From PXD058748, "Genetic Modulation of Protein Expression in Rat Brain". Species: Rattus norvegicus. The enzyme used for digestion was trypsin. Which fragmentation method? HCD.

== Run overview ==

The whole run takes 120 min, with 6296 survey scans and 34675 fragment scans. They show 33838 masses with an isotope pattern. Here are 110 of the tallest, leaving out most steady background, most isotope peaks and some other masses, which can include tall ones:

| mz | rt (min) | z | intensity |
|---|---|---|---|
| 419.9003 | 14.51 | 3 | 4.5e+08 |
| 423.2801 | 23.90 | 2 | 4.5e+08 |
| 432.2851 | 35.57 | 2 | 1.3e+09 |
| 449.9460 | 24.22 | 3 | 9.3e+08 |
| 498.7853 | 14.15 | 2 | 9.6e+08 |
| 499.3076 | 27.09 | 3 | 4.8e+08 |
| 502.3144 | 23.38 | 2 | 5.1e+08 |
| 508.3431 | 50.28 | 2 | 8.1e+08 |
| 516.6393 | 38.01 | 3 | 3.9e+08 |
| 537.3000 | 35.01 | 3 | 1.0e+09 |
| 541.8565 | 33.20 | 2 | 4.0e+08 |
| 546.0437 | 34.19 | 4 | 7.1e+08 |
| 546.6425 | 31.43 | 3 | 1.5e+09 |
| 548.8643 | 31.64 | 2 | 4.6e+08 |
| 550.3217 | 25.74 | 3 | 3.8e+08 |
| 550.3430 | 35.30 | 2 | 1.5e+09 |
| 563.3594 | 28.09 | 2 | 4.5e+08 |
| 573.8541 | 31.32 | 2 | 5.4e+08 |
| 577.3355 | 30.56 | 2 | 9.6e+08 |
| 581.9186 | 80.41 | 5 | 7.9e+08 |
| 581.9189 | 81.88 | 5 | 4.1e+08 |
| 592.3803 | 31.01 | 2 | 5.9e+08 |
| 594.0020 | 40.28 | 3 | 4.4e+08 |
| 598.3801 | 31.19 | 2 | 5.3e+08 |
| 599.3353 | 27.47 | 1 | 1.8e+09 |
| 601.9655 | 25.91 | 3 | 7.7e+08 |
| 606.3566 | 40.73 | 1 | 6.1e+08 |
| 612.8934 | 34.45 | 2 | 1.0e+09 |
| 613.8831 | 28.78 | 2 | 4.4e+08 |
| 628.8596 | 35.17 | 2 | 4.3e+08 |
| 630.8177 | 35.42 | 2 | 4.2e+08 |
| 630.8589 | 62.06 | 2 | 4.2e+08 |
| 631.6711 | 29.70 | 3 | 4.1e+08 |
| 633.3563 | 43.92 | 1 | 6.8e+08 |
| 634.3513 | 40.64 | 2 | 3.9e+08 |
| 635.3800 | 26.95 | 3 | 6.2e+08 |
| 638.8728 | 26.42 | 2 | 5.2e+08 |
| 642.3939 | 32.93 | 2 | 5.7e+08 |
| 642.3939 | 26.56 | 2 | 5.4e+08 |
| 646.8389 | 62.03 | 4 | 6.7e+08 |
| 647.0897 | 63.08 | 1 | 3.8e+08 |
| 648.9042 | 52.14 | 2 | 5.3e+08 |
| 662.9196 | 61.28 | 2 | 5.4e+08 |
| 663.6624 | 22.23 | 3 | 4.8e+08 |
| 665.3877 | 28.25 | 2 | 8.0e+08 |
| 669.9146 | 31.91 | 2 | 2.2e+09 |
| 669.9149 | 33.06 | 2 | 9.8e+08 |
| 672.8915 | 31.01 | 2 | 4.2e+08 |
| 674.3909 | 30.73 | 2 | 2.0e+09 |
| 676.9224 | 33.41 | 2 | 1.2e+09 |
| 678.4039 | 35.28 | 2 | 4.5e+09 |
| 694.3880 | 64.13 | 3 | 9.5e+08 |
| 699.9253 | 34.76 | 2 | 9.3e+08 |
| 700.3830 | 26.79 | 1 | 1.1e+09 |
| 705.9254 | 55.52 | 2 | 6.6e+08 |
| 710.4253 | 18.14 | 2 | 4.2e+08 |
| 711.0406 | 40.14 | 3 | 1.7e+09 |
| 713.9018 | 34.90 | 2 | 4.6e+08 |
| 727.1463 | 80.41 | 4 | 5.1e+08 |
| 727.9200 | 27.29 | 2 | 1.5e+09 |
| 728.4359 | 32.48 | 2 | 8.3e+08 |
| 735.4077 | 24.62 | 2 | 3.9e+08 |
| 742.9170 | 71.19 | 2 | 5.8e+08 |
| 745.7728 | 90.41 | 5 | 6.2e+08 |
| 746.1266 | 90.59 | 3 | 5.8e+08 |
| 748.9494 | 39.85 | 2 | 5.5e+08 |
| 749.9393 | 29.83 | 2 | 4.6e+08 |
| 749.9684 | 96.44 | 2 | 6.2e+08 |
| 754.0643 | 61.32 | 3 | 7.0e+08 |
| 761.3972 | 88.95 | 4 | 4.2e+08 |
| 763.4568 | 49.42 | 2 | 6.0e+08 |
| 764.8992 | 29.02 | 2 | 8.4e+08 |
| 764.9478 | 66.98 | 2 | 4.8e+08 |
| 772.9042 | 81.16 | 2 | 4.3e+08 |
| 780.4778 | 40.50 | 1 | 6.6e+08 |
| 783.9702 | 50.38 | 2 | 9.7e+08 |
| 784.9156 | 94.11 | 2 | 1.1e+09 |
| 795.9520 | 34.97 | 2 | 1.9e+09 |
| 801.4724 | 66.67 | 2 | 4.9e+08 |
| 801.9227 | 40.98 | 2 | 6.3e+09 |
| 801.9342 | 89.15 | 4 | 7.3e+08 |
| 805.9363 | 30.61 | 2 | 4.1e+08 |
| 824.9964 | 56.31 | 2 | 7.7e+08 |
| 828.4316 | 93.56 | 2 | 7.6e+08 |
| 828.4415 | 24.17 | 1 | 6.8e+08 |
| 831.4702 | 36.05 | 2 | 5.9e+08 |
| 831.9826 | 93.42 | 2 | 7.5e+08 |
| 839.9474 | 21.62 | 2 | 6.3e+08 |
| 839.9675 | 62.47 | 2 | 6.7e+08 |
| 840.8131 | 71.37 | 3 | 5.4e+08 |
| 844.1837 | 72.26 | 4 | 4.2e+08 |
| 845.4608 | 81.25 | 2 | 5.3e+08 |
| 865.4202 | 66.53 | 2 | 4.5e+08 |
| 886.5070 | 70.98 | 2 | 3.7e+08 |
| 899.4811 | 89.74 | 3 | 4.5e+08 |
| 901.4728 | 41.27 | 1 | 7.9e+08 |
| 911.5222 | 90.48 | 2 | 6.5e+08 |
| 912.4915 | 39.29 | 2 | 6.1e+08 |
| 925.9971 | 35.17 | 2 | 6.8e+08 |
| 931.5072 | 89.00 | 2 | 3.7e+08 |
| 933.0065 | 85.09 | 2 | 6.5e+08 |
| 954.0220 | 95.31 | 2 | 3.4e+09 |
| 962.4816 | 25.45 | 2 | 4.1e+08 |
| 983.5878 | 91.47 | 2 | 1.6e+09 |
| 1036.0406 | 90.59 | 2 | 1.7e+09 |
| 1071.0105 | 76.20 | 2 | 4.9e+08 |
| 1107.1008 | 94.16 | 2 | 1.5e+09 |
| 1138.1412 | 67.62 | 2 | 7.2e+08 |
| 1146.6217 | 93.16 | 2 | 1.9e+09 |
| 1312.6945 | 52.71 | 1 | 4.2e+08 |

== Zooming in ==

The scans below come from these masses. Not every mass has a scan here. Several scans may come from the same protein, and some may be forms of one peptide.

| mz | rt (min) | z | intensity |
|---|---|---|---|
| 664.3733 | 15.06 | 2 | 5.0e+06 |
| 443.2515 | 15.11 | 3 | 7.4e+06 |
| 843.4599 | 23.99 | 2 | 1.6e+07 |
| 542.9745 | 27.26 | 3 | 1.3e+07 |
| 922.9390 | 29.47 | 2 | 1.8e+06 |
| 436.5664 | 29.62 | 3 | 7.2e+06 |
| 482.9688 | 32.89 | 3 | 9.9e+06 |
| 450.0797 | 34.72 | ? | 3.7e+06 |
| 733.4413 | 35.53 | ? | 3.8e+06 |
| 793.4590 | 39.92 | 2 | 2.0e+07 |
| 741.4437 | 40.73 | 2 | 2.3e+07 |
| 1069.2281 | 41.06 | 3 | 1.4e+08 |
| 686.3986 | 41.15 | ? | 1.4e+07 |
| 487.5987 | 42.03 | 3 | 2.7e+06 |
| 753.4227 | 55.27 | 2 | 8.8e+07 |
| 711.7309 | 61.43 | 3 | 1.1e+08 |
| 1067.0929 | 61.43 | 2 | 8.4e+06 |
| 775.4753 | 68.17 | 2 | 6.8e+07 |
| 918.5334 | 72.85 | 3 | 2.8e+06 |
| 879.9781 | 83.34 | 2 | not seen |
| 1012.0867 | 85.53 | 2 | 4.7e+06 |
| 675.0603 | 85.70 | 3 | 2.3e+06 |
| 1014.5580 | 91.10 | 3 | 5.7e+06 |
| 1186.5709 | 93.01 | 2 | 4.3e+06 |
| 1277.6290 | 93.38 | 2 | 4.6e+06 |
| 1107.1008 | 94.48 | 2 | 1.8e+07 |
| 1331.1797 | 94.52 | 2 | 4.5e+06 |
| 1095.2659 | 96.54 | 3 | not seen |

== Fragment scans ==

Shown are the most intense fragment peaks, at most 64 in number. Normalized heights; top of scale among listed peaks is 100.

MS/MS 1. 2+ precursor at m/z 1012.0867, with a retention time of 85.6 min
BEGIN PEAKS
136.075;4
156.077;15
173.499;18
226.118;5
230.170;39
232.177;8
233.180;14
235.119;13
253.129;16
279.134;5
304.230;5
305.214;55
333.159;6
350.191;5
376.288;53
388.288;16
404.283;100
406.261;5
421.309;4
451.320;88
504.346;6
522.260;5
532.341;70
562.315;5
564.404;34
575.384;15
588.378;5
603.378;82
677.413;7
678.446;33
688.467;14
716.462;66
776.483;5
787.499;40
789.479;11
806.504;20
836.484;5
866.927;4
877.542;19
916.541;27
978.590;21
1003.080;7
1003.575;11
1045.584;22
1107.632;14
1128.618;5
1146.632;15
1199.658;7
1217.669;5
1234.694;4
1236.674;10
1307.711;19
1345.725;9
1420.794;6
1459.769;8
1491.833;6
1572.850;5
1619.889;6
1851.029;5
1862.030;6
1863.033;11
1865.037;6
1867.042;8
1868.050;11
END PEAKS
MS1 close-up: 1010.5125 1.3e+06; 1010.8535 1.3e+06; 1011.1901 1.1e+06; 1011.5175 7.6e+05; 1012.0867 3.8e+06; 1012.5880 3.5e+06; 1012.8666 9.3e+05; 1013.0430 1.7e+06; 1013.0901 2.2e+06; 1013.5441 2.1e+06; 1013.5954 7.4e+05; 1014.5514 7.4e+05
Shortlist:
1. [TMTpro]-VQALAEETAQNLK[TMTpro] | 99%
Source protein: Exocyst complex component 8 (Exoc8, O54924)
What each peak is: 305.21 (whole tag), 376.29 (a1), 404.28 (b1), 451.32 (y1), 504.35 (a2), 532.34 (b2), 564.40 (y2), 575.38 (a3), 603.38 (b3), 678.45 (y3), 688.47 (a4), 716.46 (b4), 787.50 (b5), 789.48 (y4-NH3), 806.50 (y4), 877.54 (y5), 916.54 (b6), 978.59 (y6), 1003.08 (parent-H2O^2), 1003.58 (parent-NH3^2), 1045.58 (b7), 1107.63 (y7), 1128.62 (b8-H2O), 1146.63 (b8), 1199.66 (b9-H2O), 1217.67 (b9), 1236.67 (y8), 1307.71 (y9), 1345.73 (b10), 1420.79 (y10), 1459.77 (b11), 1491.83 (y11), 1572.85 (b12), 1619.89 (y12)

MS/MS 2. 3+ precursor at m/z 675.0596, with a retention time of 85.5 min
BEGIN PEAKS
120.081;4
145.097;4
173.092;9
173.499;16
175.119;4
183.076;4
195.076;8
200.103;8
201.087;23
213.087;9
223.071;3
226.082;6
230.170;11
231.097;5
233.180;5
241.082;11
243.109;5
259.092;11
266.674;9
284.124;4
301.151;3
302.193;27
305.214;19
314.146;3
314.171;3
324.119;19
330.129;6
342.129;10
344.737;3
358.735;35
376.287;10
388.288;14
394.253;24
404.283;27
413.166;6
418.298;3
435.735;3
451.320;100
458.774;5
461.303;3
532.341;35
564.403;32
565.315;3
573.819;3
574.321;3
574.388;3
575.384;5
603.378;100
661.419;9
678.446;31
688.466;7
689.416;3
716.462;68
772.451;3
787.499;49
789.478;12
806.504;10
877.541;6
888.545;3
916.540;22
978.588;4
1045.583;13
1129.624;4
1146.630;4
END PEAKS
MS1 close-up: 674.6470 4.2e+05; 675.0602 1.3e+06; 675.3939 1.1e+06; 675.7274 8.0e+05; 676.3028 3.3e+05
The same neutral mass as scan 1, at another charge and at about the same time. Recurring here: scan 1's b7, b8, y1, y2, y3, y4, y5 and y6.
Shortlist:
1. [TMTpro]-VQALAEETAQNLK[TMTpro] | 99%
Source protein: Exocyst complex component 8 (Exoc8, O54924)
What each peak is: 145.10 (internal TA-CO), 173.09 (internal TA), 183.08 (internal AE-H2O), 200.10 (internal QA), 201.09 (internal AE), 213.09 (internal ET-H2O), 231.10 (internal ET), 241.08 (internal EE-H2O), 243.11 (internal QN), 259.09 (internal EE), 301.15 (internal TAQ), 305.21 (whole tag), 314.15 (internal AQN), 314.17 (internal LAE), 330.13 (internal AEE), 376.29 (a1), 404.28 (b1), 451.32 (y1), 532.34 (b2), 564.40 (y2), 575.38 (a3), 603.38 (b3), 661.42 (y3-NH3), 678.45 (y3), 688.47 (a4), 716.46 (b4), 787.50 (b5), 789.48 (y4-NH3), 806.50 (y4), 877.54 (y5), 888.55 (a6), 916.54 (b6), 978.59 (y6), 1045.58 (b7), 1146.63 (b8)

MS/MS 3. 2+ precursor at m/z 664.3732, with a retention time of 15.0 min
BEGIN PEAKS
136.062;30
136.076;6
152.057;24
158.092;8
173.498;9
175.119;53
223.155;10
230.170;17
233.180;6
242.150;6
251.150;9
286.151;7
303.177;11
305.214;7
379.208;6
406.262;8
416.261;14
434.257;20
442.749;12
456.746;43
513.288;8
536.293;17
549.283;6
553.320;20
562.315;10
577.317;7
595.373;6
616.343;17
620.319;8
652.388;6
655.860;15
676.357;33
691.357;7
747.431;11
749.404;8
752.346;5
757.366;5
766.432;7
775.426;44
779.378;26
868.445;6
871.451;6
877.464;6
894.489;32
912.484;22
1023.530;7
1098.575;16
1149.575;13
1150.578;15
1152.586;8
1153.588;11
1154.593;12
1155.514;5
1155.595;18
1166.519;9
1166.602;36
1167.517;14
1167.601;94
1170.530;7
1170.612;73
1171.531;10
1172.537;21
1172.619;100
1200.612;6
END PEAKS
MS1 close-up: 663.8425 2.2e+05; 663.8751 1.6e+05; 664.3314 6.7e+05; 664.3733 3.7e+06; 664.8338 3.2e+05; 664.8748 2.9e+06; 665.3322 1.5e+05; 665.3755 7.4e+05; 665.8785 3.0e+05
Shortlist:
1. [TMTpro]-EQNVHIQR | 99%
Source protein: PTPRF interacting protein alpha 2 (Ppfia2, A0A8I6AM56)
What each peak is: 158.09 (y1-NH3), 175.12 (y1), 286.15 (y2-NH3), 303.18 (y2), 305.21 (whole tag), 379.21 (internal HIQ), 406.26 (a1), 416.26 (y3), 434.26 (b1), 456.75 (b5^2), 513.29 (b6^2), 536.29 (y4-NH3), 553.32 (y4), 562.32 (b2), 577.32 (b7^2), 652.39 (y5), 655.86 (parent-NH3^2), 676.36 (b3), 747.43 (a4), 749.40 (y6-NH3), 766.43 (y6), 775.43 (b4), 877.46 (y7-NH3), 894.49 (y7), 912.48 (b5)

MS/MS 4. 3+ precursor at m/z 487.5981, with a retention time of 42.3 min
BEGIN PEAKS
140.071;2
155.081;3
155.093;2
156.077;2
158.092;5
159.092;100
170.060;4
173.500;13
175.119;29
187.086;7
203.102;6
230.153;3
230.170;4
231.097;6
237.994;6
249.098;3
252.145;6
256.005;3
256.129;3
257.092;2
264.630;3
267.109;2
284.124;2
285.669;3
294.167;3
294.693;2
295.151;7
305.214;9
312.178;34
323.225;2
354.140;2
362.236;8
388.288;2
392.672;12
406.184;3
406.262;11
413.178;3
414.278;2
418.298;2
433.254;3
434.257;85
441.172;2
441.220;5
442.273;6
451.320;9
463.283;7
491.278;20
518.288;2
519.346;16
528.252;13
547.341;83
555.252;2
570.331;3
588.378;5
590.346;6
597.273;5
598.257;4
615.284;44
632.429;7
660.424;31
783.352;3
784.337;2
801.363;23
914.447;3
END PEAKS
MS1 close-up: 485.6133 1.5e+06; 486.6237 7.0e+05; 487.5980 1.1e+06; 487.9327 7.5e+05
Shortlist:
1. [TMTpro]-ELLWSSEHR | 99%
Source protein: PEX5-related protein (Pex5l, Q925N3)
What each peak is: 158.09 (y1-NH3), 159.09 (imm W), 175.12 (y1), 249.10 (internal EH-H2O), 264.63 (y4^2), 267.11 (internal EH), 294.17 (y2-H2O), 295.15 (y2-NH3), 305.21 (whole tag), 312.18 (y2), 354.14 (internal SEH), 392.67 (y6-NH3^2), 406.26 (a1), 434.26 (b1), 441.17 (internal SSEH), 441.22 (y3), 519.35 (a2), 528.25 (y4), 547.34 (b2), 597.27 (y5-H2O), 598.26 (y5-NH3), 615.28 (y5), 632.43 (a3), 660.42 (b3), 783.35 (y6-H2O), 784.34 (y6-NH3), 801.36 (y6), 914.45 (y7)

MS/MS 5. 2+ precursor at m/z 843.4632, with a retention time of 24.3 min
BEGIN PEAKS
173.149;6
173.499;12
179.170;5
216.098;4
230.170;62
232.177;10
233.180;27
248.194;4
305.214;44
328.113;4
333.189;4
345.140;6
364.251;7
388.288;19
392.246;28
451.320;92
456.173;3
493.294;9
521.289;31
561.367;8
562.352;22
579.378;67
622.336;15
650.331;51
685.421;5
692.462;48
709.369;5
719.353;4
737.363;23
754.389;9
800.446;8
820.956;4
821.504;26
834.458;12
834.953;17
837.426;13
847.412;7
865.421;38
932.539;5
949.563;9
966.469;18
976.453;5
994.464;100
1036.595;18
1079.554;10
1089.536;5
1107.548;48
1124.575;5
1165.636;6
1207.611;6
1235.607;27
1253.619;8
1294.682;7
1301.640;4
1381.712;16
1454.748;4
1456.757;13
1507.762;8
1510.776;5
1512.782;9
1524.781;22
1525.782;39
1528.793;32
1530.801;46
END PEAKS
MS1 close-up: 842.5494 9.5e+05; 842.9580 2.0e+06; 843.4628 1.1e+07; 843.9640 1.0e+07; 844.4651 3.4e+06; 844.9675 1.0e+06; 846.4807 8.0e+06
Shortlist:
1. [TMTpro]-SEESQEIQK[TMTpro] | 99%
Source protein: Rho-associated protein kinase 2 (Rock2, Q62868)
What each peak is: 216.10 (internal SQ), 305.21 (whole tag), 345.14 (internal ESQ), 364.25 (a1), 392.25 (b1), 451.32 (y1), 493.29 (a2), 521.29 (b2), 561.37 (y2-H2O), 562.35 (y2-NH3), 579.38 (y2), 622.34 (a3), 650.33 (b3), 692.46 (y3), 709.37 (a4), 719.35 (b4-H2O), 737.36 (b4), 821.50 (y4), 834.46 (parent-H2O^2), 834.95 (parent-NH3^2), 837.43 (a5), 847.41 (b5-H2O), 865.42 (b5), 932.54 (y5-NH3), 949.56 (y5), 966.47 (a6), 976.45 (b6-H2O), 994.46 (b6), 1036.60 (y6), 1079.55 (a7), 1089.54 (b7-H2O), 1107.55 (b7), 1165.64 (y7), 1207.61 (a8), 1235.61 (b8), 1294.68 (y8)

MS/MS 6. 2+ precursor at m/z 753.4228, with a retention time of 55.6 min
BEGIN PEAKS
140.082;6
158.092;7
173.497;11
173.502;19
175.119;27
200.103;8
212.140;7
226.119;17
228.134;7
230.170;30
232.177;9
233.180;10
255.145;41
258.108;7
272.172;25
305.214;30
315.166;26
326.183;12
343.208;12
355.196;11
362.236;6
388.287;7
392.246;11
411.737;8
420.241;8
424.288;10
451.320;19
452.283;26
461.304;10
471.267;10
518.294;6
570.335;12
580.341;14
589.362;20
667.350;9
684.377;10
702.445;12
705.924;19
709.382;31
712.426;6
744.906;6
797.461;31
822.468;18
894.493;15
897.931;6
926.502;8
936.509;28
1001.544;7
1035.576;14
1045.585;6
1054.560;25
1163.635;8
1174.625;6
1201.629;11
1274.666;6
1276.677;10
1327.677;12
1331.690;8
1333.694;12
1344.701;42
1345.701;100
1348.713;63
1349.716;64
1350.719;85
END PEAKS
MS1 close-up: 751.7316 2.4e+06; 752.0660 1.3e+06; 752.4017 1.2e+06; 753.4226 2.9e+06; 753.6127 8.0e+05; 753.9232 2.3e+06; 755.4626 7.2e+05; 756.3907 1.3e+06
Shortlist:
1. [TMTpro]-FQELNVQAPR | 99%
Source protein: Leucine-rich glioma-inactivated protein 1 (Lgi1, Q8K4Y5)
What each peak is: 158.09 (y1-NH3), 175.12 (y1), 255.15 (y2-NH3), 272.17 (y2), 305.21 (whole tag), 326.18 (y3-NH3), 343.21 (y3), 424.29 (a1), 452.28 (b1), 471.27 (y4), 570.34 (y5), 580.34 (b2), 667.35 (y6-NH3), 684.38 (y6), 709.38 (b3), 744.91 (parent-NH3^2), 797.46 (y7), 822.47 (b4), 926.50 (y8), 936.51 (b5), 1035.58 (b6), 1054.56 (y9), 1163.64 (b7)

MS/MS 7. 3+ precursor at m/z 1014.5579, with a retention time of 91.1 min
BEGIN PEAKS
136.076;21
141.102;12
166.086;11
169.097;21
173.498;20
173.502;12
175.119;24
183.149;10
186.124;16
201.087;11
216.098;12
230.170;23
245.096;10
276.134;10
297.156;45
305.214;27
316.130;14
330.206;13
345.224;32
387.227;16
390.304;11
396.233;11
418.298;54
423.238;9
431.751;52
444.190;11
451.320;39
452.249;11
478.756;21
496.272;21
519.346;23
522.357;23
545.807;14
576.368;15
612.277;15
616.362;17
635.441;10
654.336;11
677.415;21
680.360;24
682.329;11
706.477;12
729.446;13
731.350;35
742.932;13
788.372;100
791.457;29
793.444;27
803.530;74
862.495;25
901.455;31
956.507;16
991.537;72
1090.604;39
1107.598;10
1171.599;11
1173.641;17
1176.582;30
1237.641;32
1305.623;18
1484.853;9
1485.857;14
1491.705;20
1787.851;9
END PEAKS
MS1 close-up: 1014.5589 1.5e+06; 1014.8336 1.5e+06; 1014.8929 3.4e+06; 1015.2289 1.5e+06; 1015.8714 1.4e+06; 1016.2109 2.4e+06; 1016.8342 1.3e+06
Shortlist:
1. [TMTpro]-M[Oxidation]LDLYSQISSVPIGYNHPALAK[TMTpro] | 99%
Source protein: 4-aminobutyrate aminotransferase, mitochondrial (Abat, P50554)
What each peak is: 136.08 (imm Y), 305.21 (whole tag), 451.32 (y1), 452.25 (b1), 522.36 (y2), 616.36 (b3-CH4SO), 635.44 (y3), 680.36 (b3), 682.33 (internal PIGYNH), 706.48 (y4), 729.45 (b4-CH4SO), 742.93 (y11^2), 793.44 (b4), 803.53 (y5), 956.51 (b5), 1107.60 (b7-CH4SO), 1171.60 (b7), 1484.85 (y11), 1485.86 (y11 M+1)

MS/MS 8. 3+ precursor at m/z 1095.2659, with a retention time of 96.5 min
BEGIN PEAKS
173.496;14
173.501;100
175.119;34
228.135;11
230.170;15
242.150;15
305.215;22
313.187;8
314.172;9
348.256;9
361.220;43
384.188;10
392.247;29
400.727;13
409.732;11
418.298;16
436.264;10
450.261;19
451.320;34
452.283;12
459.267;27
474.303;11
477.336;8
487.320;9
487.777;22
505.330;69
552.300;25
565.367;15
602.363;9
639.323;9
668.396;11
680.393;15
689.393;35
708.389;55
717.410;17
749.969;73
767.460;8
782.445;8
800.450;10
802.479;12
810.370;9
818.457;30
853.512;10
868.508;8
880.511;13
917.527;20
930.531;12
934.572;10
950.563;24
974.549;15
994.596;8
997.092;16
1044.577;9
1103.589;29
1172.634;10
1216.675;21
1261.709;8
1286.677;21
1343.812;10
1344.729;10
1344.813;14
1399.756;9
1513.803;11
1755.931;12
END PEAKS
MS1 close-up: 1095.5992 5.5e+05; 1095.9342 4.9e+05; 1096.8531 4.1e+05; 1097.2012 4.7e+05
Shortlist:
1. [TMTpro]-SIPDTVGELQAIELNLNQNQISQISVR | 99%
Source protein: Leucine-rich repeat-containing protein 57 (Lrrc57, Q5FVI3)
What each peak is: 175.12 (y1), 228.14 (internal LN), 242.15 (internal LQ), 305.22 (whole tag), 313.19 (internal LQA), 314.17 (internal AIE), 361.22 (y3), 392.25 (b1), 474.30 (y4), 477.34 (a2), 487.32 (b2-H2O), 505.33 (b2), 602.36 (y5), 689.39 (y6), 717.41 (b4), 800.45 (b5-H2O), 802.48 (y7), 818.46 (b5), 917.53 (b6), 930.53 (y8), 974.55 (b7), 1044.58 (y9), 1103.59 (b8), 1172.63 (y10), 1216.68 (b9), 1286.68 (y11), 1344.73 (b10), 1399.76 (y12), 1513.80 (y13), 1755.93 (y15)

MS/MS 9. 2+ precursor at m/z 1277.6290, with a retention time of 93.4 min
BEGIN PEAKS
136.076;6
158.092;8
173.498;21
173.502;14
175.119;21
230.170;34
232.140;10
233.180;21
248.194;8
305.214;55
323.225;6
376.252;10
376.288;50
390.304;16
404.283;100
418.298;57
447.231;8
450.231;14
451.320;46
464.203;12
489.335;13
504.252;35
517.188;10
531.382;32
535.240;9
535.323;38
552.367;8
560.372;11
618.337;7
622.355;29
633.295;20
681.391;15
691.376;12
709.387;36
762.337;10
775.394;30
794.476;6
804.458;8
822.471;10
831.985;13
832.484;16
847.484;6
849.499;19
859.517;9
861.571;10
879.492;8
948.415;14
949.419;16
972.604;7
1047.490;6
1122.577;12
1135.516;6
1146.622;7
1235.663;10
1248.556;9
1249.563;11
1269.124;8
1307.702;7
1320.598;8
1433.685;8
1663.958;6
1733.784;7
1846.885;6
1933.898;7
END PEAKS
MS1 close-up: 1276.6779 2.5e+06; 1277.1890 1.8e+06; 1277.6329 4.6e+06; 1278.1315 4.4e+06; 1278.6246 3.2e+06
Shortlist:
1. [TMTpro]-VMSSIGNELANSVWEEGSQGR | 99%
Source protein: ArfGAP with GTPase domain, ankyrin repeat and PH domain 1 (Agap1, A0A8I6AWZ3)
What each peak is: 158.09 (y1-NH3), 175.12 (y1), 232.14 (y2), 305.21 (whole tag), 376.29 (a1), 404.28 (b1), 447.23 (y4), 504.25 (y5), 535.32 (b2), 622.36 (b3), 633.30 (y6), 681.39 (a4), 691.38 (b4-H2O), 709.39 (b4), 762.34 (y7), 794.48 (a5), 804.46 (b5-H2O), 822.47 (b5), 879.49 (b6), 948.42 (y8), 949.42 (y8 M+1), 1047.49 (y9), 1122.58 (b8), 1235.66 (b9), 1248.56 (y11), 1249.56 (y11 M+1), 1269.12 (parent-NH3^2)

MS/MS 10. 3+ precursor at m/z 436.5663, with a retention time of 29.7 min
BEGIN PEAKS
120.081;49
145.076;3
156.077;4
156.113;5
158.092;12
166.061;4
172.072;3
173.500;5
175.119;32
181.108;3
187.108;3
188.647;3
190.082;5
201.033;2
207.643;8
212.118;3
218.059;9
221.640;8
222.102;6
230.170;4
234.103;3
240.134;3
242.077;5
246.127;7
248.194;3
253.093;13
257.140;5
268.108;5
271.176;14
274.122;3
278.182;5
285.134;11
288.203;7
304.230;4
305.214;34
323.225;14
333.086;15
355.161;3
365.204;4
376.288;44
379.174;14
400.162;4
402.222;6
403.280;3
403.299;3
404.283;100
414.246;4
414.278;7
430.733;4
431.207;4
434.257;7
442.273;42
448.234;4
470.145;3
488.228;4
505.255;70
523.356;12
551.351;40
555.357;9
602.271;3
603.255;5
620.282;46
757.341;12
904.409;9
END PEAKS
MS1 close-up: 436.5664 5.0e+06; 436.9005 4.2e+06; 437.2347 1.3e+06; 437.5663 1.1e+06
Shortlist:
1. [TMTpro]-VFHDGC[Carbamidomethyl]LR | 99%
Source protein: PHD finger protein 24 (Phf24, A0A8I6GMB9)
What each peak is: 120.08 (imm F), 158.09 (y1-NH3), 175.12 (y1), 218.06 (internal GC[Carbamidomethyl]), 246.13 (internal C[Carbamidomethyl]L-CO), 253.09 (internal HD), 257.14 (internal FH-CO), 271.18 (y2-NH3), 274.12 (internal C[Carbamidomethyl]L), 285.13 (internal FH), 288.20 (y2), 305.21 (whole tag), 333.09 (internal DGC[Carbamidomethyl]), 376.29 (a1), 379.17 (y6^2), 400.16 (internal FHD), 402.22 (b4^2), 404.28 (b1), 430.73 (b5^2), 431.21 (y3-NH3), 448.23 (y3), 470.15 (internal HDGC[Carbamidomethyl]), 488.23 (y4-NH3), 505.26 (y4), 523.36 (a2), 551.35 (b2), 602.27 (y5-H2O), 603.26 (y5-NH3), 620.28 (y5), 757.34 (y6), 904.41 (y7)

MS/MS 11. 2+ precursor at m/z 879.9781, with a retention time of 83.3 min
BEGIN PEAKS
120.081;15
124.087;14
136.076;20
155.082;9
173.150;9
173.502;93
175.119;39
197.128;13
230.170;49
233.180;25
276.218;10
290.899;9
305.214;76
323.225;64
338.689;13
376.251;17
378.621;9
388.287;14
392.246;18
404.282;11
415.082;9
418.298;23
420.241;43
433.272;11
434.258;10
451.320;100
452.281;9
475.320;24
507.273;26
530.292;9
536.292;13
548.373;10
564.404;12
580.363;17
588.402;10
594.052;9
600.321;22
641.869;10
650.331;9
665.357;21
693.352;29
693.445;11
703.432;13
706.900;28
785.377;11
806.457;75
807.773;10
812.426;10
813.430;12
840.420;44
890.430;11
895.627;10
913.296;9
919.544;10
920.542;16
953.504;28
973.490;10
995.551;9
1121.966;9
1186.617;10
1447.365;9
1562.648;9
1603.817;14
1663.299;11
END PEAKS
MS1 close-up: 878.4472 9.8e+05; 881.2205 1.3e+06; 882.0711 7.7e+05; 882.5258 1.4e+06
Shortlist:
1. [TMTpro]-DSWFLPEEK[TMTpro] | 99%
Source protein: G-protein coupled receptor-associated sorting protein 1 (Gprasp1, Q920R4)
What each peak is: 120.08 (imm F), 305.21 (whole tag), 392.25 (a1), 420.24 (b1), 451.32 (y1), 507.27 (b2), 580.36 (y2), 665.36 (a3), 693.35 (b3), 806.46 (y4), 812.43 (a4), 840.42 (b4), 919.54 (y5), 953.50 (b5)

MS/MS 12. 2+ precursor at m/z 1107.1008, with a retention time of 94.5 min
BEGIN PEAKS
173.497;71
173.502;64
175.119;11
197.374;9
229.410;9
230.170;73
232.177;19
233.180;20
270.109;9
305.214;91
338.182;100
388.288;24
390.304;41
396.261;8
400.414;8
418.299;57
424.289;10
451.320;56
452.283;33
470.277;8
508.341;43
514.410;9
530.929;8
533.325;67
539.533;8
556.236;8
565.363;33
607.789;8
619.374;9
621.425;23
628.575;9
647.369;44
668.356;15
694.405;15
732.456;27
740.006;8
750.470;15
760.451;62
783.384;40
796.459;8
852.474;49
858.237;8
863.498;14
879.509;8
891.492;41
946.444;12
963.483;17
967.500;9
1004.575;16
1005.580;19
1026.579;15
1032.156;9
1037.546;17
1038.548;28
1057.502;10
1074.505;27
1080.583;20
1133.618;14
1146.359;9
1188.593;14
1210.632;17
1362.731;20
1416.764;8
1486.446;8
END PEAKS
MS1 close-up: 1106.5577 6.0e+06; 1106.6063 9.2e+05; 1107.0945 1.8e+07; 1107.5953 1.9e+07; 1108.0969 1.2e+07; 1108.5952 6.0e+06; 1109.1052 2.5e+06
Shortlist:
1. [TMTpro]-LDNLMLELDGTENK[TMTpro] | 99%
Source protein: Gamma-enolase (Eno2, P07323)
What each peak is: 305.21 (whole tag), 390.30 (a1), 418.30 (b1), 451.32 (y1), 533.33 (b2), 565.36 (y2), 619.37 (a3), 647.37 (b3), 694.41 (y3), 732.46 (a4), 760.45 (b4), 852.47 (y5), 863.50 (a5), 891.49 (b5), 967.50 (y6), 1004.58 (b6), 1005.58 (b6 M+1), 1080.58 (y7), 1133.62 (b7)

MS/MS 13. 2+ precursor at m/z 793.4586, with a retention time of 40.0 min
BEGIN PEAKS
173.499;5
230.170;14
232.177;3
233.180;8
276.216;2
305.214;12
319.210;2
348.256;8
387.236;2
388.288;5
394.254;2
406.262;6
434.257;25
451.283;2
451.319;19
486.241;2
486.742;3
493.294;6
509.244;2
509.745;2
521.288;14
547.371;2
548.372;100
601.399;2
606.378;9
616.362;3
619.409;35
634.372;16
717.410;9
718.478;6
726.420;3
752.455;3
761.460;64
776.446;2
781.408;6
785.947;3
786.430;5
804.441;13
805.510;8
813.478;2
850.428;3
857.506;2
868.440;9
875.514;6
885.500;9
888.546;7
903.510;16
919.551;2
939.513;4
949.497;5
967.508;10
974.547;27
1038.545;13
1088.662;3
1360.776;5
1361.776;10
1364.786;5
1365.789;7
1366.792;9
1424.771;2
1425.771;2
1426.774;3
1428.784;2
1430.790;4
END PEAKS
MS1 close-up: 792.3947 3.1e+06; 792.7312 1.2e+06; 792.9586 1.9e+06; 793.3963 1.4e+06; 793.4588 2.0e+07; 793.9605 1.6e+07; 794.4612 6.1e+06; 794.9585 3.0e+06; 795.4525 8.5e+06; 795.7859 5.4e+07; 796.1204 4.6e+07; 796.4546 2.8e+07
Shortlist:
1. [TMTpro]-ESLM[Oxidation]SVAPK[TMTpro] | 99%
Source protein: 4-aminobutyrate aminotransferase, mitochondrial (Abat, P50554)
What each peak is: 305.21 (whole tag), 394.25 (y5-H2O^2), 406.26 (a1), 434.26 (b1), 451.32 (y1), 493.29 (a2), 521.29 (b2), 548.37 (y2), 601.40 (y3-H2O), 606.38 (a3), 616.36 (b3-H2O), 619.41 (y3), 634.37 (b3), 717.41 (b4-CH4SO), 718.48 (y4), 761.46 (parent-CH4SO^2), 781.41 (b4), 804.44 (b5-CH4SO), 805.51 (y5), 850.43 (b5-H2O), 868.44 (b5), 888.55 (y6-CH4SO), 903.51 (b6-CH4SO), 939.51 (a6), 949.50 (b6-H2O), 967.51 (b6), 974.55 (b7-CH4SO), 1038.55 (b7), 1088.66 (y8-CH4SO)

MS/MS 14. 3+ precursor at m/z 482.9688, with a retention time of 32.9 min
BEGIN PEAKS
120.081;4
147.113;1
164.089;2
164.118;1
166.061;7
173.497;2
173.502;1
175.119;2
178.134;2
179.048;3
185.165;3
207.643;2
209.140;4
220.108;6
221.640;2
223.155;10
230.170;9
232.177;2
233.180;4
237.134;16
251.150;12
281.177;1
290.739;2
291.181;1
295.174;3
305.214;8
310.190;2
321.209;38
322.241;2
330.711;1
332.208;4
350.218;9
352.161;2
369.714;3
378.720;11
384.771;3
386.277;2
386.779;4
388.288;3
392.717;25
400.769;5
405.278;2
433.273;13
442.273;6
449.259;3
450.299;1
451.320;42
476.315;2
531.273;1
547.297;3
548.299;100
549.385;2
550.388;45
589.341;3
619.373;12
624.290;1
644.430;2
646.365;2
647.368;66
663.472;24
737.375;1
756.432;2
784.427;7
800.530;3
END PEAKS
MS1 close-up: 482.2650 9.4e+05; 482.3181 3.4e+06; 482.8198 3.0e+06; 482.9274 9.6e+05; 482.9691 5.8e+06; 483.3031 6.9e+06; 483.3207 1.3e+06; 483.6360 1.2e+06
Shortlist:
1. [TMTpro]-QDVHLVK[TMTpro] | 99%
Source protein: Ribosomal protein S6 kinase (Rps6ka2, A0A8I6AWJ2)
What each peak is: 209.14 (internal VH-CO), 223.16 (internal HL-CO), 237.13 (internal VH), 251.15 (internal HL), 305.21 (whole tag), 350.22 (internal VHL), 352.16 (internal DVH), 392.72 (b4^2), 400.77 (y4^2), 405.28 (a1), 433.27 (b1), 449.26 (b5^2), 450.30 (y5^2), 451.32 (y1), 531.27 (b2-NH3), 548.30 (b2), 550.39 (y2), 619.37 (a3), 647.37 (b3), 663.47 (y3), 756.43 (a4), 784.43 (b4), 800.53 (y4)

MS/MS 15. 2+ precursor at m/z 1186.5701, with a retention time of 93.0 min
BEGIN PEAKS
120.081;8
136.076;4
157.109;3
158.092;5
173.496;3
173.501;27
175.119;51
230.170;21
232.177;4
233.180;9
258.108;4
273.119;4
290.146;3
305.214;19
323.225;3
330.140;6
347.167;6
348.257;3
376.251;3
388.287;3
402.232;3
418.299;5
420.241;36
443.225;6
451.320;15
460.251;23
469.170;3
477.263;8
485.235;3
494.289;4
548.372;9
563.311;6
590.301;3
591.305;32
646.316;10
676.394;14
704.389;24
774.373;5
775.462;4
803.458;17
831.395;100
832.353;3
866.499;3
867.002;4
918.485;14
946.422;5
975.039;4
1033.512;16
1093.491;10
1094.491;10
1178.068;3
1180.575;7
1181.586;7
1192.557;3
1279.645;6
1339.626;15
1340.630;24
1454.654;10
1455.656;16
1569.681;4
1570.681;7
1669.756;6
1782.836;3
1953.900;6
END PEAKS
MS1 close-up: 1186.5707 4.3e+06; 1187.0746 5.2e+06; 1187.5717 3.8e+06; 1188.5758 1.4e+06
Shortlist:
1. [TMTpro]-DGNLVDDFVFDGGAGEIGDR | 99%
Source protein: L-2-hydroxyglutarate dehydrogenase, mitochondrial (L2hgdh, D3ZVS2)
What each peak is: 120.08 (imm F), 157.11 (y1-H2O), 158.09 (y1-NH3), 175.12 (y1), 258.11 (internal AGE), 273.12 (y2-NH3), 290.15 (y2), 305.21 (whole tag), 330.14 (y3-NH3), 347.17 (y3), 420.24 (b1), 443.23 (y4-NH3), 460.25 (y4), 477.26 (b2), 563.31 (a3), 591.31 (b3), 646.32 (y6), 676.39 (a4), 704.39 (b4), 774.37 (y8), 775.46 (a5), 803.46 (b5), 831.40 (y9), 918.49 (b6), 946.42 (y10), 1033.51 (b7), 1093.49 (y11), 1094.49 (y11 M+1), 1180.58 (b8), 1181.59 (b8 M+1), 1192.56 (y12), 1279.65 (b9), 1339.63 (y13), 1340.63 (y13 M+1), 1454.65 (y14), 1455.66 (y14 M+1), 1569.68 (y15), 1570.68 (y15 M+1)

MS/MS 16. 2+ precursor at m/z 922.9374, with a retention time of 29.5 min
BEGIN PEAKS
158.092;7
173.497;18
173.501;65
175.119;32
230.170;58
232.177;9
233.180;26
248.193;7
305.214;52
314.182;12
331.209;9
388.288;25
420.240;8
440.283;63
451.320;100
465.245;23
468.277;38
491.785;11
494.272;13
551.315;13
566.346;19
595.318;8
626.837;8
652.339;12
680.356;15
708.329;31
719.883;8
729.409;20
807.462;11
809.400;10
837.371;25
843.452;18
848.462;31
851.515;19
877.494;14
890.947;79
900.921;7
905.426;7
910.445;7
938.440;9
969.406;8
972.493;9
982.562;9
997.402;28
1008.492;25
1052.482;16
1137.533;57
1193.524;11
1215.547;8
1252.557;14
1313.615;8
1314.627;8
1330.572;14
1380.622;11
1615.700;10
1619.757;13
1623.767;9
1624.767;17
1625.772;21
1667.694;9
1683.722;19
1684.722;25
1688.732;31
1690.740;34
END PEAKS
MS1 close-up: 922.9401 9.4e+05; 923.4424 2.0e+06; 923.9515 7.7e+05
Shortlist:
1. [TMTpro]-C[Carbamidomethyl]QDEC[Carbamidomethyl]PVGTYGVR | 90%
Source protein: Multiple epidermal growth factor-like domains protein 10 (Megf10, F1MAP4)
What each peak is: 158.09 (y1-NH3), 175.12 (y1), 305.21 (whole tag), 314.18 (y3-NH3), 331.21 (y3), 465.25 (b1), 494.27 (y4), 595.32 (y5), 652.34 (y6), 708.33 (b3), 837.37 (b4), 848.46 (y8), 969.41 (a5), 997.40 (b5), 1008.49 (y9), 1137.53 (y10), 1193.52 (b7), 1252.56 (y11), 1380.62 (y12)

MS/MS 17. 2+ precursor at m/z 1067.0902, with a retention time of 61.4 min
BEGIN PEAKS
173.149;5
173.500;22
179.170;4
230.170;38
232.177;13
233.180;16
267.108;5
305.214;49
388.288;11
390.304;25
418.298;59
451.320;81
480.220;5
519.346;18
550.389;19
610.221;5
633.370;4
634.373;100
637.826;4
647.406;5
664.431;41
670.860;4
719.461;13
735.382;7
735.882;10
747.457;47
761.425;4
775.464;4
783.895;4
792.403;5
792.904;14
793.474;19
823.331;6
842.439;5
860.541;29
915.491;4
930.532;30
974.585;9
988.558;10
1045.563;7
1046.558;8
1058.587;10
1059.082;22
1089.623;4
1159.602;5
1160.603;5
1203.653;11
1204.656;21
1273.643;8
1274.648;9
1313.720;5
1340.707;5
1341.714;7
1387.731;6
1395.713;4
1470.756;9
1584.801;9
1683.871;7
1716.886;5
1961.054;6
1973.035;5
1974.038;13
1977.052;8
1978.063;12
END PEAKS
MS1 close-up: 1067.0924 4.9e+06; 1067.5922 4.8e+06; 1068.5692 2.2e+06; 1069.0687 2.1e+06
Shortlist:
1. [TMTpro]-LTDIINNDHENVK[TMTpro] | 99%
Source protein: Glycerol-3-phosphate dehydrogenase [NAD(+)] (Gpd1l, D3ZAP9)
What each peak is: 267.11 (internal HE), 305.21 (whole tag), 390.30 (a1), 418.30 (b1), 451.32 (y1), 480.22 (internal HENV), 519.35 (b2), 550.39 (y2), 634.37 (b3), 647.41 (y3-NH3), 664.43 (y3), 670.86 (b9^2), 719.46 (a4), 735.38 (b10^2), 735.88 (b10^2 M+1), 747.46 (b4), 775.46 (y4-H2O), 783.90 (b11-NH3^2), 792.40 (b11^2), 793.47 (y4), 860.54 (b5), 930.53 (y5), 974.59 (b6), 1045.56 (y6), 1046.56 (y6 M+1), 1058.59 (parent-NH3^2), 1059.08 (parent-NH3^2 M+1), 1159.60 (y7), 1160.60 (y7 M+1), 1203.65 (b8), 1273.64 (y8), 1274.65 (y8 M+1), 1340.71 (b9), 1341.71 (b9 M+1)

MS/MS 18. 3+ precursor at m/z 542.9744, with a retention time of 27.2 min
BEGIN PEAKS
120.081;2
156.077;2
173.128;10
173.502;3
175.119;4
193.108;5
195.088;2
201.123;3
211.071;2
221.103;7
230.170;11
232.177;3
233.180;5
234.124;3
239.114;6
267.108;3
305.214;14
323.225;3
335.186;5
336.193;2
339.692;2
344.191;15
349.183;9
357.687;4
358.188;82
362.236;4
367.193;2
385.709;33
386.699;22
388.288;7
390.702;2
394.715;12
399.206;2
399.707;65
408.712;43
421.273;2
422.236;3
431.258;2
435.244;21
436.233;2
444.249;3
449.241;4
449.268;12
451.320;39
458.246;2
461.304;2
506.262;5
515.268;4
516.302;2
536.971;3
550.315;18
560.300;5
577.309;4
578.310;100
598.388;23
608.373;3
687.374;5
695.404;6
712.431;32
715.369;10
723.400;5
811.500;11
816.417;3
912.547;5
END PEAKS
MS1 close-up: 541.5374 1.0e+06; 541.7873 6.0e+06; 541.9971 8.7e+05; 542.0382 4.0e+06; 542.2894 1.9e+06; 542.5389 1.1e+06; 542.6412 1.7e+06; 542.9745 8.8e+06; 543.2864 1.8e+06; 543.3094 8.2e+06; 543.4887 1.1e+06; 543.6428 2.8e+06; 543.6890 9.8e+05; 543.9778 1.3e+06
Shortlist:
1. [TMTpro]-GSEHTVNFK[TMTpro] | 99%
Source protein: Carbonic anhydrase-related protein (Ca8, Q5PPN4)
What each peak is: 120.08 (imm F), 173.13 (internal TV-CO), 201.12 (internal TV), 221.10 (internal HT-H2O), 239.11 (internal HT), 267.11 (internal EH), 305.21 (whole tag), 349.18 (b4-H2O^2), 358.19 (b4^2), 362.24 (b1), 399.71 (b5-H2O^2), 408.71 (b5^2), 421.27 (a2), 431.26 (b2-H2O), 449.24 (b6-H2O^2), 449.27 (b2), 451.32 (y1), 458.25 (b6^2), 506.26 (b7-H2O^2), 515.27 (b7^2), 516.30 (y6-H2O^2), 536.97 (parent-H2O^3), 550.32 (a3), 560.30 (b3-H2O), 578.31 (b3), 598.39 (y2), 687.37 (a4), 695.40 (y3-NH3), 712.43 (y3), 715.37 (b4), 811.50 (y4), 816.42 (b5), 912.55 (y5)

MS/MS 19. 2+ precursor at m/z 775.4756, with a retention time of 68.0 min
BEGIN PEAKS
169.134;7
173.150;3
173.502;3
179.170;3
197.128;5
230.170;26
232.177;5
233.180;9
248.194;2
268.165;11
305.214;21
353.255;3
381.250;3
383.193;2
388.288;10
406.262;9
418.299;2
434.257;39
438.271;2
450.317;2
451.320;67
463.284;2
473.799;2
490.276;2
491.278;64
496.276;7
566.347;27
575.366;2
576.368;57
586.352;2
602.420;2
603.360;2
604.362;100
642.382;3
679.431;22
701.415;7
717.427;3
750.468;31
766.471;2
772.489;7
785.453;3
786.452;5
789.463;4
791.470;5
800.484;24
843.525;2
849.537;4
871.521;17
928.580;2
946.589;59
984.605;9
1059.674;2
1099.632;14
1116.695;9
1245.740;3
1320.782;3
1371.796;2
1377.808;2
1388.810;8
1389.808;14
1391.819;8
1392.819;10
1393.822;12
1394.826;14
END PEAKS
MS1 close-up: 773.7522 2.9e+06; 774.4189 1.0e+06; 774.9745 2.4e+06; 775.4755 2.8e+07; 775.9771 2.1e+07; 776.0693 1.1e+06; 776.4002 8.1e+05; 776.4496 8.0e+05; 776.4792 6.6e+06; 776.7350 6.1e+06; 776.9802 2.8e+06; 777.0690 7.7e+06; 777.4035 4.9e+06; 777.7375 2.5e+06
Shortlist:
1. [TMTpro]-EGLPVALDK[TMTpro] | 99%
Source protein: RNA transcription, translation and transport factor protein (Rtraf-ps2, A6JD95)
What each peak is: 169.13 (internal PV-CO), 197.13 (internal PV), 268.17 (internal GLP), 305.21 (whole tag), 381.25 (internal LPVA), 406.26 (a1), 434.26 (b1), 451.32 (y1), 463.28 (a2), 473.80 (y6^2), 491.28 (b2), 496.28 (internal PVALD), 566.35 (y2), 576.37 (a3), 586.35 (b3-H2O), 604.36 (b3), 679.43 (y3), 701.42 (b4), 750.47 (y4), 766.47 (parent-H2O^2), 772.49 (a5), 800.48 (b5), 843.53 (a6), 849.54 (y5), 871.52 (b6), 928.58 (y6-H2O), 946.59 (y6), 984.61 (b7), 1059.67 (y7), 1099.63 (b8), 1116.70 (y8)

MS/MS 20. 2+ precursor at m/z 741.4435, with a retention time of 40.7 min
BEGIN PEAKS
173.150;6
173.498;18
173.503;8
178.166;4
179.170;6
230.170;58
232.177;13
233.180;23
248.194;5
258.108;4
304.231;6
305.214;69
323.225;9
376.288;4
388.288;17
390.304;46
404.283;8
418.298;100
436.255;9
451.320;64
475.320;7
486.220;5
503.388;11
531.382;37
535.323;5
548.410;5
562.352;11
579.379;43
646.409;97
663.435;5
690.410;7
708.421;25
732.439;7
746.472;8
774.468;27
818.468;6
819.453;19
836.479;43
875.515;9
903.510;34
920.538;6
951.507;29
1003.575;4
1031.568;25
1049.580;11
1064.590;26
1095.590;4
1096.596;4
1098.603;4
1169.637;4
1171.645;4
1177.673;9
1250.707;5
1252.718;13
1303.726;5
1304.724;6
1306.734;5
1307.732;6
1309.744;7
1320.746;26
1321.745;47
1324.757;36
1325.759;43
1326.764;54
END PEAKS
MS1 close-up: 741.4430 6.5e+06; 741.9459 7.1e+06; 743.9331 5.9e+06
Shortlist:
1. [TMTpro]-LLDQEQK[TMTpro] | 65%
2. [TMTpro]-LLDQQEK[TMTpro] | 10%
The peaks leave doubt about the order of one residue pair.
What each peak is for the first candidate: 258.11 (internal QE), 305.21 (whole tag), 390.30 (a1), 418.30 (b1), 451.32 (y1), 486.22 (internal LDQE), 503.39 (a2), 531.38 (b2), 562.35 (y2-NH3), 579.38 (y2), 646.41 (b3), 690.41 (y3-H2O), 708.42 (y3), 732.44 (parent-H2O^2), 746.47 (a4), 774.47 (b4), 818.47 (y4-H2O), 819.45 (y4-NH3), 836.48 (y4), 875.52 (a5), 903.51 (b5), 951.51 (y5), 1003.58 (a6), 1031.57 (b6), 1064.59 (y6)

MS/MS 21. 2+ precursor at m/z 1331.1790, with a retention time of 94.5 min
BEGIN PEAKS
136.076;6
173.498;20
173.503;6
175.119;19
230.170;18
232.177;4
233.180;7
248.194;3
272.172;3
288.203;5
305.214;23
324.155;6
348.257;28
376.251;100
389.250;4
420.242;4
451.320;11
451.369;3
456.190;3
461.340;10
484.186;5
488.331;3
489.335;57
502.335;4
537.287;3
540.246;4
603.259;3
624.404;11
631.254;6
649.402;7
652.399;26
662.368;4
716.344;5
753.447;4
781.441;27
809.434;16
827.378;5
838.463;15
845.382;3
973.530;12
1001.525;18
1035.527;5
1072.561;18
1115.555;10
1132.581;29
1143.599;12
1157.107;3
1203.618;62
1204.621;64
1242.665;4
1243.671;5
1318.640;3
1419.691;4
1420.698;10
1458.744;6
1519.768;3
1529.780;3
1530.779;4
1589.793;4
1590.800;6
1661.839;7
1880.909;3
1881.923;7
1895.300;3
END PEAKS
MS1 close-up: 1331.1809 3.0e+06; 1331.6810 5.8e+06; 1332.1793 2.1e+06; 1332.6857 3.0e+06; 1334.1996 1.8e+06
Shortlist:
1. [TMTpro]-ALYEGYAAVTDAPPEC[Carbamidomethyl]FLTLR | 99%
Source protein: Dipeptidyl peptidase 3 (Dpp3, O55096)
What each peak is: 136.08 (imm Y), 175.12 (y1), 288.20 (y2), 305.21 (whole tag), 324.16 (internal PPE), 348.26 (a1), 376.25 (b1), 389.25 (y3), 461.34 (a2), 484.19 (internal PPEC[Carbamidomethyl]), 489.34 (b2), 502.34 (y4), 624.40 (a3), 631.25 (internal PPEC[Carbamidomethyl]F), 649.40 (y5), 652.40 (b3), 753.45 (a4), 781.44 (b4), 809.43 (y6), 838.46 (b5), 973.53 (a6), 1001.53 (b6), 1035.53 (y8), 1072.56 (b7), 1115.56 (y9-NH3), 1132.58 (y9), 1143.60 (b8), 1203.62 (y10), 1204.62 (y10 M+1), 1242.67 (b9), 1243.67 (b9 M+1), 1318.64 (y11), 1419.69 (y12), 1458.74 (b11), 1529.78 (b12), 1530.78 (b12 M+1), 1589.79 (y14), 1590.80 (y14 M+1), 1880.91 (y17), 1881.92 (y17 M+1)

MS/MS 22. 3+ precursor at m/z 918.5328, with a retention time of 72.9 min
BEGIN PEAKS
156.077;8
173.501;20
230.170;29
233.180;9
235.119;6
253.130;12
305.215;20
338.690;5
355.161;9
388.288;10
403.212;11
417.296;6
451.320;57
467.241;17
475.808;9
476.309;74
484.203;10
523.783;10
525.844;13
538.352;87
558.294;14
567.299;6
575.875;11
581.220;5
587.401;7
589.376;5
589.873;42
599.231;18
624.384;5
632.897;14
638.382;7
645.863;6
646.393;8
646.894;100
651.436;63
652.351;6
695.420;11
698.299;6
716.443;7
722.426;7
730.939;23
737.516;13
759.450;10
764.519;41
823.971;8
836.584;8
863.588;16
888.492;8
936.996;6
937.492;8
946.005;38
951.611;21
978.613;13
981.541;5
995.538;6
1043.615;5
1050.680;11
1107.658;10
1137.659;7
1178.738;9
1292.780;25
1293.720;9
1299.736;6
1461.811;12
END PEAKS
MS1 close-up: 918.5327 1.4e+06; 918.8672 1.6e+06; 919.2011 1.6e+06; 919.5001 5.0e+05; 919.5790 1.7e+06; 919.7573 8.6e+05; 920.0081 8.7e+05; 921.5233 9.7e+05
Shortlist:
1. [TMTpro]-K[TMTpro]VDVQNPAGEEDVLLSK[TMTpro] | 99%
Source protein: ubiquitinyl hydrolase 1 (Usp32, A0ABK0LXJ2)
What each peak is: 305.22 (whole tag), 355.16 (internal PAGE), 451.32 (y1), 476.31 (b3^2), 484.20 (internal PAGEE), 525.84 (b4^2), 538.35 (y2), 589.87 (b5^2), 599.23 (internal PAGEED), 638.38 (b6-NH3^2), 646.89 (b6^2), 651.44 (y3), 695.42 (b7^2), 722.43 (b8-NH3^2), 730.94 (b8^2), 737.52 (b1), 759.45 (b9^2), 764.52 (y4), 823.97 (b10^2), 836.58 (b2), 863.59 (y5), 888.49 (b11^2), 937.00 (b12-H2O^2), 937.49 (b12-NH3^2), 946.01 (b12^2), 951.61 (b3), 978.61 (y6), 995.54 (b13^2), 1050.68 (b4), 1107.66 (y7), 1178.74 (b5), 1292.78 (b6), 1293.72 (y9), 1461.81 (y11)

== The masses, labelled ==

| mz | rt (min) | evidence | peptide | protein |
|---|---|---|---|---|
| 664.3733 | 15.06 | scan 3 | [TMTpro]-EQNVHIQR | Ppfia2 |
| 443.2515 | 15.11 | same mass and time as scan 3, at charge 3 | [TMTpro]-EQNVHIQR | Ppfia2 |
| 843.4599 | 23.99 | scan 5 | [TMTpro]-SEESQEIQK[TMTpro] | Rock2 |
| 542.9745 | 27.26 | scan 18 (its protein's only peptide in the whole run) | [TMTpro]-GSEHTVNFK[TMTpro] | Ca8 (rests on one peptide) |
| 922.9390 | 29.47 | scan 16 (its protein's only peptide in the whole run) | [TMTpro]-C[Carbamidomethyl]QDEC[Carbamidomethyl]PVGTYGVR | Megf10 (rests on one peptide) |
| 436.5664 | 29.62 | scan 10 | [TMTpro]-VFHDGC[Carbamidomethyl]LR | Phf24 |
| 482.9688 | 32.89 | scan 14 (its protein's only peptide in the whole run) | [TMTpro]-QDVHLVK[TMTpro] | Rps6ka2 (rests on one peptide) |
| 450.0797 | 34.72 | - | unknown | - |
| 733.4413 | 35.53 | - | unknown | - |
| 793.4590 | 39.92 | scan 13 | [TMTpro]-ESLM[Oxidation]SVAPK[TMTpro] | Abat |
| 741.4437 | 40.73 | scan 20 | [TMTpro]-LLDQEQK[TMTpro] (uncertain) | - |
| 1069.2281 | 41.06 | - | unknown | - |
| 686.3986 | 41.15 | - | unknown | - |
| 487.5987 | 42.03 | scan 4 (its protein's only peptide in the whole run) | [TMTpro]-ELLWSSEHR | Pex5l (rests on one peptide) |
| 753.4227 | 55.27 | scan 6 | [TMTpro]-FQELNVQAPR | Lgi1 |
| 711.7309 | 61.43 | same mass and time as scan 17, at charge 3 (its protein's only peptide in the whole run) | [TMTpro]-LTDIINNDHENVK[TMTpro] | Gpd1l (rests on one peptide) |
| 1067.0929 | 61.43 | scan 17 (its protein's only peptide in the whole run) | [TMTpro]-LTDIINNDHENVK[TMTpro] | Gpd1l (rests on one peptide) |
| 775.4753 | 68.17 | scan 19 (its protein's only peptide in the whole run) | [TMTpro]-EGLPVALDK[TMTpro] | Rtraf-ps2 (rests on one peptide) |
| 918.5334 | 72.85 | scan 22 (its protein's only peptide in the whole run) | [TMTpro]-K[TMTpro]VDVQNPAGEEDVLLSK[TMTpro] | Usp32 (rests on one peptide) |
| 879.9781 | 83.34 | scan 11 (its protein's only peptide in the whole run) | [TMTpro]-DSWFLPEEK[TMTpro] | Gprasp1 (rests on one peptide) |
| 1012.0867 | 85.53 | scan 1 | [TMTpro]-VQALAEETAQNLK[TMTpro] | Exoc8 |
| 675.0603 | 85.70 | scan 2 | [TMTpro]-VQALAEETAQNLK[TMTpro] | Exoc8 |
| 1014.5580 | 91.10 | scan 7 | [TMTpro]-M[Oxidation]LDLYSQISSVPIGYNHPALAK[TMTpro] | Abat |
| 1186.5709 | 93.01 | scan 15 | [TMTpro]-DGNLVDDFVFDGGAGEIGDR | L2hgdh |
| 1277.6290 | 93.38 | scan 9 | [TMTpro]-VMSSIGNELANSVWEEGSQGR | Agap1 |
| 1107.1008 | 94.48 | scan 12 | [TMTpro]-LDNLMLELDGTENK[TMTpro] | Eno2 |
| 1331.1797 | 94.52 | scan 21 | [TMTpro]-ALYEGYAAVTDAPPEC[Carbamidomethyl]FLTLR | Dpp3 |
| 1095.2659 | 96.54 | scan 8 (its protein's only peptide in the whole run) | [TMTpro]-SIPDTVGELQAIELNLNQNQISQISVR | Lrrc57 (rests on one peptide) |

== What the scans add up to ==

- Scans 7 and 13: 2 peptides of 4-aminobutyrate aminotransferase, mitochondrial (Abat, P50554). These scans cover residues 93-114 and 145-153 of its 500 residues.